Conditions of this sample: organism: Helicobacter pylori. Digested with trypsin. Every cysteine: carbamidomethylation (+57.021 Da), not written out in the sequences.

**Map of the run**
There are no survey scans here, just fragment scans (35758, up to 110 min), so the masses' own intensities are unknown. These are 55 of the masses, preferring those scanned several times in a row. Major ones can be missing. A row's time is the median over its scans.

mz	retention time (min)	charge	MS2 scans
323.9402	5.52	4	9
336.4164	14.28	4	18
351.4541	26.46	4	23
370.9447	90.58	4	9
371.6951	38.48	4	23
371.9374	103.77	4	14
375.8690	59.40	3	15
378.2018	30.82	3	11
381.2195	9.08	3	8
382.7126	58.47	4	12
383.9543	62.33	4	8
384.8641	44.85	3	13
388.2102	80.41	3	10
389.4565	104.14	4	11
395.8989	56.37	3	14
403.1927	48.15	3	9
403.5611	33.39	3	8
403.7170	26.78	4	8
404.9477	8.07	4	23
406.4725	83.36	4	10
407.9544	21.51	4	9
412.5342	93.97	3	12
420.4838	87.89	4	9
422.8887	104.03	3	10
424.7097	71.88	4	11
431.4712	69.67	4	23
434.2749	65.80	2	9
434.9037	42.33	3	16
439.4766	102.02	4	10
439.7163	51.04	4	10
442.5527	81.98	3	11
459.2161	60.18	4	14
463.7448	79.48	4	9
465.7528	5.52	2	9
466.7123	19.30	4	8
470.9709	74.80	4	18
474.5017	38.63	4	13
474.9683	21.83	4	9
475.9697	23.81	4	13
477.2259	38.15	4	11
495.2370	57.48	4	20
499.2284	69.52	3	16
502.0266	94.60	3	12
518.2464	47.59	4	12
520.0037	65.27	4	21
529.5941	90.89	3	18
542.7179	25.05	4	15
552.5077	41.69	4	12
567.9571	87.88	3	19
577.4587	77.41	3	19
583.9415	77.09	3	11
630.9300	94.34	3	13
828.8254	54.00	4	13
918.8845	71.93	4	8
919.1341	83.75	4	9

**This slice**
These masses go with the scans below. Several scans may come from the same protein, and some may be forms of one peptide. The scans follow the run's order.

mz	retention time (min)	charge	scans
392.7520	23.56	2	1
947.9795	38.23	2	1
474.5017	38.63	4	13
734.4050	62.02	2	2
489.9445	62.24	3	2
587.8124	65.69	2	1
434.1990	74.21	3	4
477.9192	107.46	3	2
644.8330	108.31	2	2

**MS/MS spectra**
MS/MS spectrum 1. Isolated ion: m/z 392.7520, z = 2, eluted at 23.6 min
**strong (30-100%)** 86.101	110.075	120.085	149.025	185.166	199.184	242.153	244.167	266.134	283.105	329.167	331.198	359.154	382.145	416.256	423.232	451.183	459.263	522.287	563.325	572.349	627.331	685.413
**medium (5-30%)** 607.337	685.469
Peak labels: a2 185.17, y2 244.17, y3 331.20, y4 459.26, y5 572.35, y6 685.41
Top candidate: VLIQSPK, high, 99%
Source protein: 2,3-bisphosphoglycerate-independent phosphoglycerate mutase (gpmI, P56196)

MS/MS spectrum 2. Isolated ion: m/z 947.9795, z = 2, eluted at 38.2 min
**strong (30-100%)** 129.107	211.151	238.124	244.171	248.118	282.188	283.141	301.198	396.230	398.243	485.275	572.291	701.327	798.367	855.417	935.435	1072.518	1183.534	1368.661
Peak labels: y2 244.17, b3 283.14, b4 396.23, y4 398.24, y5 485.28, y10 1072.52, y11-NH3 1183.53, y13-H2O 1368.66
Top candidate: NAPIISVQHHPESSPGPK, fairly high, 90%
Source protein: Carbamoyl phosphate synthase small chain (carA, A0ABD7CDD1)

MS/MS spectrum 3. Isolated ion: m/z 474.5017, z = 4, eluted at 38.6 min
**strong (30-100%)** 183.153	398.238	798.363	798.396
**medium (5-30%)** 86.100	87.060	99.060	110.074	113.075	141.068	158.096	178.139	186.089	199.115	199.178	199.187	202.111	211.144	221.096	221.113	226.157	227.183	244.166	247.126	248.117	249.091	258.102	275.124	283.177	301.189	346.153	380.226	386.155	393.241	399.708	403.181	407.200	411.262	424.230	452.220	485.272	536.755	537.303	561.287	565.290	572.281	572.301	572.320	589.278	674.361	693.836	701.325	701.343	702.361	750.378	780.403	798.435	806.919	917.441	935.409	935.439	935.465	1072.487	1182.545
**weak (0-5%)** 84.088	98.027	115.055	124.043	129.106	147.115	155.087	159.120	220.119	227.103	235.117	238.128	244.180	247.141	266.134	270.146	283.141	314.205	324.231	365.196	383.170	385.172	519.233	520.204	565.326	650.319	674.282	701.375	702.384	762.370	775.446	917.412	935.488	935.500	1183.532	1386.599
Same neutral mass as scan 2, at another charge and at about the same time. Recurring here: that scan's b3, y2, y4 and y5.
Peak labels: y1 147.12, b2 186.09, y2 244.17, b3 283.14, y3-H2O 283.18, y3 301.19, int(IIS) 314.21, y4-H2O 380.23, y4 398.24, y8(2+) 399.71, int(QHH) 403.18, int(PIIS) 411.26, int(SVQH) 452.22, y5 485.27, y10(2+) 536.76, y6 572.30, y12(2+) 650.32, y13(2+) 693.84, y7 701.34, y14(2+) 750.38, y8-H2O 780.40, y8 798.40, y15(2+) 806.92, y9-H2O 917.44, y9 935.47, y11-H2O 1182.55, y11-NH3 1183.53
Top candidate: NAPIISVQHHPESSPGPK, high, 99%
Source protein: Carbamoyl phosphate synthase small chain (carA, A0ABD7CDD1)

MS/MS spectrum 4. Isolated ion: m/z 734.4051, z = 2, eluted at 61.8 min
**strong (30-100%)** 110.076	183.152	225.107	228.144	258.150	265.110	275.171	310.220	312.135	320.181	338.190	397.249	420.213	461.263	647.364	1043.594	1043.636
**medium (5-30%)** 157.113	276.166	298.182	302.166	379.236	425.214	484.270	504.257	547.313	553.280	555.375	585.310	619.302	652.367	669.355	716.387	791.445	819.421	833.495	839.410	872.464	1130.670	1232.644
Peak labels: y2-NH3 258.15, y2 275.17, b4 425.21, y4 461.26, int(PLVSS) 484.27, b5-H2O 504.26, y6 647.36, b13-H2O(2+) 652.37, y13-NH3(2+) 669.36, y7-H2O 716.39, y10 1043.59
Top candidate: ISHSPLVSSVSVQK, fairly high, 90%
Source protein: a variant or close relative of Carbamoyl phosphate synthase small chain (carA, A0ABD7CDD1)

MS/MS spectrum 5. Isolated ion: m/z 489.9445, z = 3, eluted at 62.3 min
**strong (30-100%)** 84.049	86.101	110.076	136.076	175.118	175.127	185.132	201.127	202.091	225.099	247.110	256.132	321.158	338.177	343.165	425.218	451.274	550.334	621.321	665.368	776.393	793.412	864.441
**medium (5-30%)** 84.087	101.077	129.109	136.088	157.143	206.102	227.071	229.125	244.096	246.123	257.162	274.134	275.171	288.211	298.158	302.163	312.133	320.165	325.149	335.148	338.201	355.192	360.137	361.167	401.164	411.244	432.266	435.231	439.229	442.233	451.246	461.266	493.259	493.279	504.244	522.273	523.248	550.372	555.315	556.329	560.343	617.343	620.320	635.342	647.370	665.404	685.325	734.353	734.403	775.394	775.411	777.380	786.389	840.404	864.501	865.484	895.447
The same neutral mass as scan 4, at another charge. Recurring here: that scan's b4, y2, y4 and y6.
Peak labels: b2 201.13, y2-H2O 257.16, y2 275.17, b3 338.18, b4 425.22, y4 461.27, b5 522.27, y5 560.34, b6-H2O 617.34, b6 635.34, y6 647.37, y7 734.40
Top candidate: ISHSPLVSSVSVQK, high, 99%
Source protein: a variant or close relative of Carbamoyl phosphate synthase small chain (carA, A0ABD7CDD1)

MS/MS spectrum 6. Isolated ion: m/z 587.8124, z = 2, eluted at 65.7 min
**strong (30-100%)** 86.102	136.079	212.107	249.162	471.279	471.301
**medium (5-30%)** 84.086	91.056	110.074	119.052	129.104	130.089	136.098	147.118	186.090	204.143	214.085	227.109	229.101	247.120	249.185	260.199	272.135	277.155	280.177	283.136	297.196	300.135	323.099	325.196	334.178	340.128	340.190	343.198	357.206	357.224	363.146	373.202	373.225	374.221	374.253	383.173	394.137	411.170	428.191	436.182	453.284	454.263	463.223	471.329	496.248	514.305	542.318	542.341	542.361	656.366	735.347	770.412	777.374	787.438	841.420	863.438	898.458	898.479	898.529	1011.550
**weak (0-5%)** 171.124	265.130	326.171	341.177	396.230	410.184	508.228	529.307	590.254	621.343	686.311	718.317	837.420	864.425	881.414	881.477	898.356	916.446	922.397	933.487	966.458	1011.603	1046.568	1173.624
Peak labels: y1-H2O 129.10, a2 249.16, y2 260.20, b2 277.16, b3 334.18, y4-H2O 453.28, y4-NH3 454.26, y4 471.30, y6 656.37, y7 770.41, y9 898.48, y10 1011.55
Top candidate: YLGANNAPNLK, high, 99%
Source protein: Phosphoribosyltransferase (B0X56_04280, A0A2T6SR47)

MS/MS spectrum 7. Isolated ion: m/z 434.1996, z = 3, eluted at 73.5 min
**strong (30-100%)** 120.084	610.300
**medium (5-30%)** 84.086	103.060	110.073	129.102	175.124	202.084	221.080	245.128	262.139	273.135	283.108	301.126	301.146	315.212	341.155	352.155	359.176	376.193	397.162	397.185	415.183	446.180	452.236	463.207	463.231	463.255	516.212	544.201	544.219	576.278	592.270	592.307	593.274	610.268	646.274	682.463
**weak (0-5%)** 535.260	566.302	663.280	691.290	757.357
Peak labels: H immonium 110.07, F immonium 120.08, y2-NH3 245.13, a2 273.14, b2 301.13, y3-NH3 359.18, y3 376.19, b3-H2O 397.16, b3 415.18, b7(2+) 463.21, y4 463.23, b4 544.22, y5-NH3 593.27, y5 610.30, b5 691.29, y6 757.36
Top candidate: HYNEFFSNSR, high, 99%
Source protein: Carbamoyl phosphate synthase small chain (carA, A0ABD7CDD1)

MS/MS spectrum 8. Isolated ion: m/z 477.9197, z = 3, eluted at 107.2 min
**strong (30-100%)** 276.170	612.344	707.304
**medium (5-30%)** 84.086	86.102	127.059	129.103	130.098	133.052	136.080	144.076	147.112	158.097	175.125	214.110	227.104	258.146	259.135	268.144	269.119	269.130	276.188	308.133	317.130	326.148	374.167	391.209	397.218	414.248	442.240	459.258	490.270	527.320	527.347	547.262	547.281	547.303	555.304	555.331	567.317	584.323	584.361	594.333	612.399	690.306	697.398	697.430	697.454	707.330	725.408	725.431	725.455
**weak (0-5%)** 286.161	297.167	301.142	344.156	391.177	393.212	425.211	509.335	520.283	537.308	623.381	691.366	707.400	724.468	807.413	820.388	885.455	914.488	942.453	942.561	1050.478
Peak labels: y2-NH3 259.14, b2-H2O 268.14, y2 276.17, int(CGV) 317.13, b3-NH3 326.15, y3-NH3 374.17, a4 414.25, b4-NH3 425.21, b4 442.24, y4 490.27, b5-H2O 537.31, y5 547.28, b5 555.33, b6-H2O 594.33, b6 612.34, a7 697.43, y6 707.30, b7 725.43, y7 820.39, b8 885.46
Top candidate: ERGVLGICGVDTR, high, 99%
Source protein: Carbamoyl phosphate synthase small chain (carA, A0ABD7CDD1)

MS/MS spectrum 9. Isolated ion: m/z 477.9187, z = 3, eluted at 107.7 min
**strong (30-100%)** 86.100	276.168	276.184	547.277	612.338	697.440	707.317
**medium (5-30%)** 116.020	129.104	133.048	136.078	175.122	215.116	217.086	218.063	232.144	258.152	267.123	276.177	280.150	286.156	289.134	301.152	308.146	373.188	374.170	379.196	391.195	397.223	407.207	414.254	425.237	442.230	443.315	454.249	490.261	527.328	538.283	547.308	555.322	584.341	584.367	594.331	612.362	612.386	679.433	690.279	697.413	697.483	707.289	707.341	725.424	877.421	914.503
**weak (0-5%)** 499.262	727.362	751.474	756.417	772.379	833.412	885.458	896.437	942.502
Same precursor as scan 8. Recurring here: scan 8's b5, b6, b7, b8, y2, y4, y5 and y6.
Peak labels: y1 175.12, a2 258.15, y2 276.17, b2 286.16, y3-H2O 373.19, y3-NH3 374.17, y3 391.20, y4 490.26, a5 527.33, y5 547.28, b5 555.32, b6-H2O 594.33, b6 612.34, y6-NH3 690.28, a7 697.44, y6 707.32, b7 725.42, y8 877.42, b8 885.46
Top candidate: ERGVLGICGVDTR, high, 99%
Source protein: Carbamoyl phosphate synthase small chain (carA, A0ABD7CDD1)

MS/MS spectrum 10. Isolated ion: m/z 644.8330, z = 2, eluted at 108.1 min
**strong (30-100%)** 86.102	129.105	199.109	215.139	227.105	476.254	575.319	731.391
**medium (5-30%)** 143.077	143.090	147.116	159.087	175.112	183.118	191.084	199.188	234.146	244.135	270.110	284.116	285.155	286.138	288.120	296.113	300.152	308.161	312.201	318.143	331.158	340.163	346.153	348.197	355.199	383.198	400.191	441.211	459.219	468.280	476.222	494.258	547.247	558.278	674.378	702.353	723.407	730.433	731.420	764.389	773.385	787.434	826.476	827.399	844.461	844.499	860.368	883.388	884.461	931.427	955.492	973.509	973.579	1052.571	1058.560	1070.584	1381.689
Peak labels: y1-H2O 129.11, y1 147.12, a2 191.08, y2 234.15, y3-NH3 331.16, y5-NH3 459.22, y5 476.25, y6-NH3 558.28, y6 575.32, y7 674.38, y8 731.39, y9-H2O 826.48, y9 844.50, y11-H2O 1052.57, y11 1070.58
Top candidate: SMPEIGVVGANSK, high, 99%
Source protein: Carbamoyl phosphate synthase small chain (carA, A0ABD7CDD1)

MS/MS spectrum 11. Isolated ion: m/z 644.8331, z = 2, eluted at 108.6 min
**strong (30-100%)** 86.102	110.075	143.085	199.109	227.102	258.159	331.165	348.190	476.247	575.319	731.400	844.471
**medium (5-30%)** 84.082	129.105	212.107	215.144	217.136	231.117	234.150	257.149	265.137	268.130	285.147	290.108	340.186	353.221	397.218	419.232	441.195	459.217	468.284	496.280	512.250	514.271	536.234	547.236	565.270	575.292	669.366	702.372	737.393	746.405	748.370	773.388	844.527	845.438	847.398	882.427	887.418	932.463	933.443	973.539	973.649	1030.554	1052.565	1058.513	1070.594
The same precursor as scan 10. Shared peaks include scan 10's y2, y5, y6 and y11.
Peak labels: K-NH3 immonium 84.08, y2 234.15, y3-NH3 331.17, y3 348.19, y4 419.23, y5 476.25, int(PEIGV) 496.28, y6 575.32, y10 973.54, y11 1070.59
Top candidate: SMPEIGVVGANSK, high, 99%
Source protein: Carbamoyl phosphate synthase small chain (carA, A0ABD7CDD1)

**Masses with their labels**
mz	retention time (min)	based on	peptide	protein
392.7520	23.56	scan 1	VLIQSPK	gpmI
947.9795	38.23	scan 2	NAPIISVQHHPESSPGPK	carA
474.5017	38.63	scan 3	NAPIISVQHHPESSPGPK	carA
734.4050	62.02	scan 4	ISHSPLVSSVSVQK	a variant or close relative of carA
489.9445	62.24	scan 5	ISHSPLVSSVSVQK	a variant or close relative of carA
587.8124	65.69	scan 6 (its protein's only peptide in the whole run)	YLGANNAPNLK	Phosphoribosyltransferase (A0A2T6SR47) (rests on one peptide)
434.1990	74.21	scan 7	HYNEFFSNSR	carA
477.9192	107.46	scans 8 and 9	ERGVLGICGVDTR	carA
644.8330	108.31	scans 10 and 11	SMPEIGVVGANSK	carA

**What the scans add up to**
- Scans 2, 3, 4, 5, 7, 8, 9, 10 and 11: 5 peptides of Carbamoyl phosphate synthase small chain (carA, A0ABD7CDD1) or of its close relatives.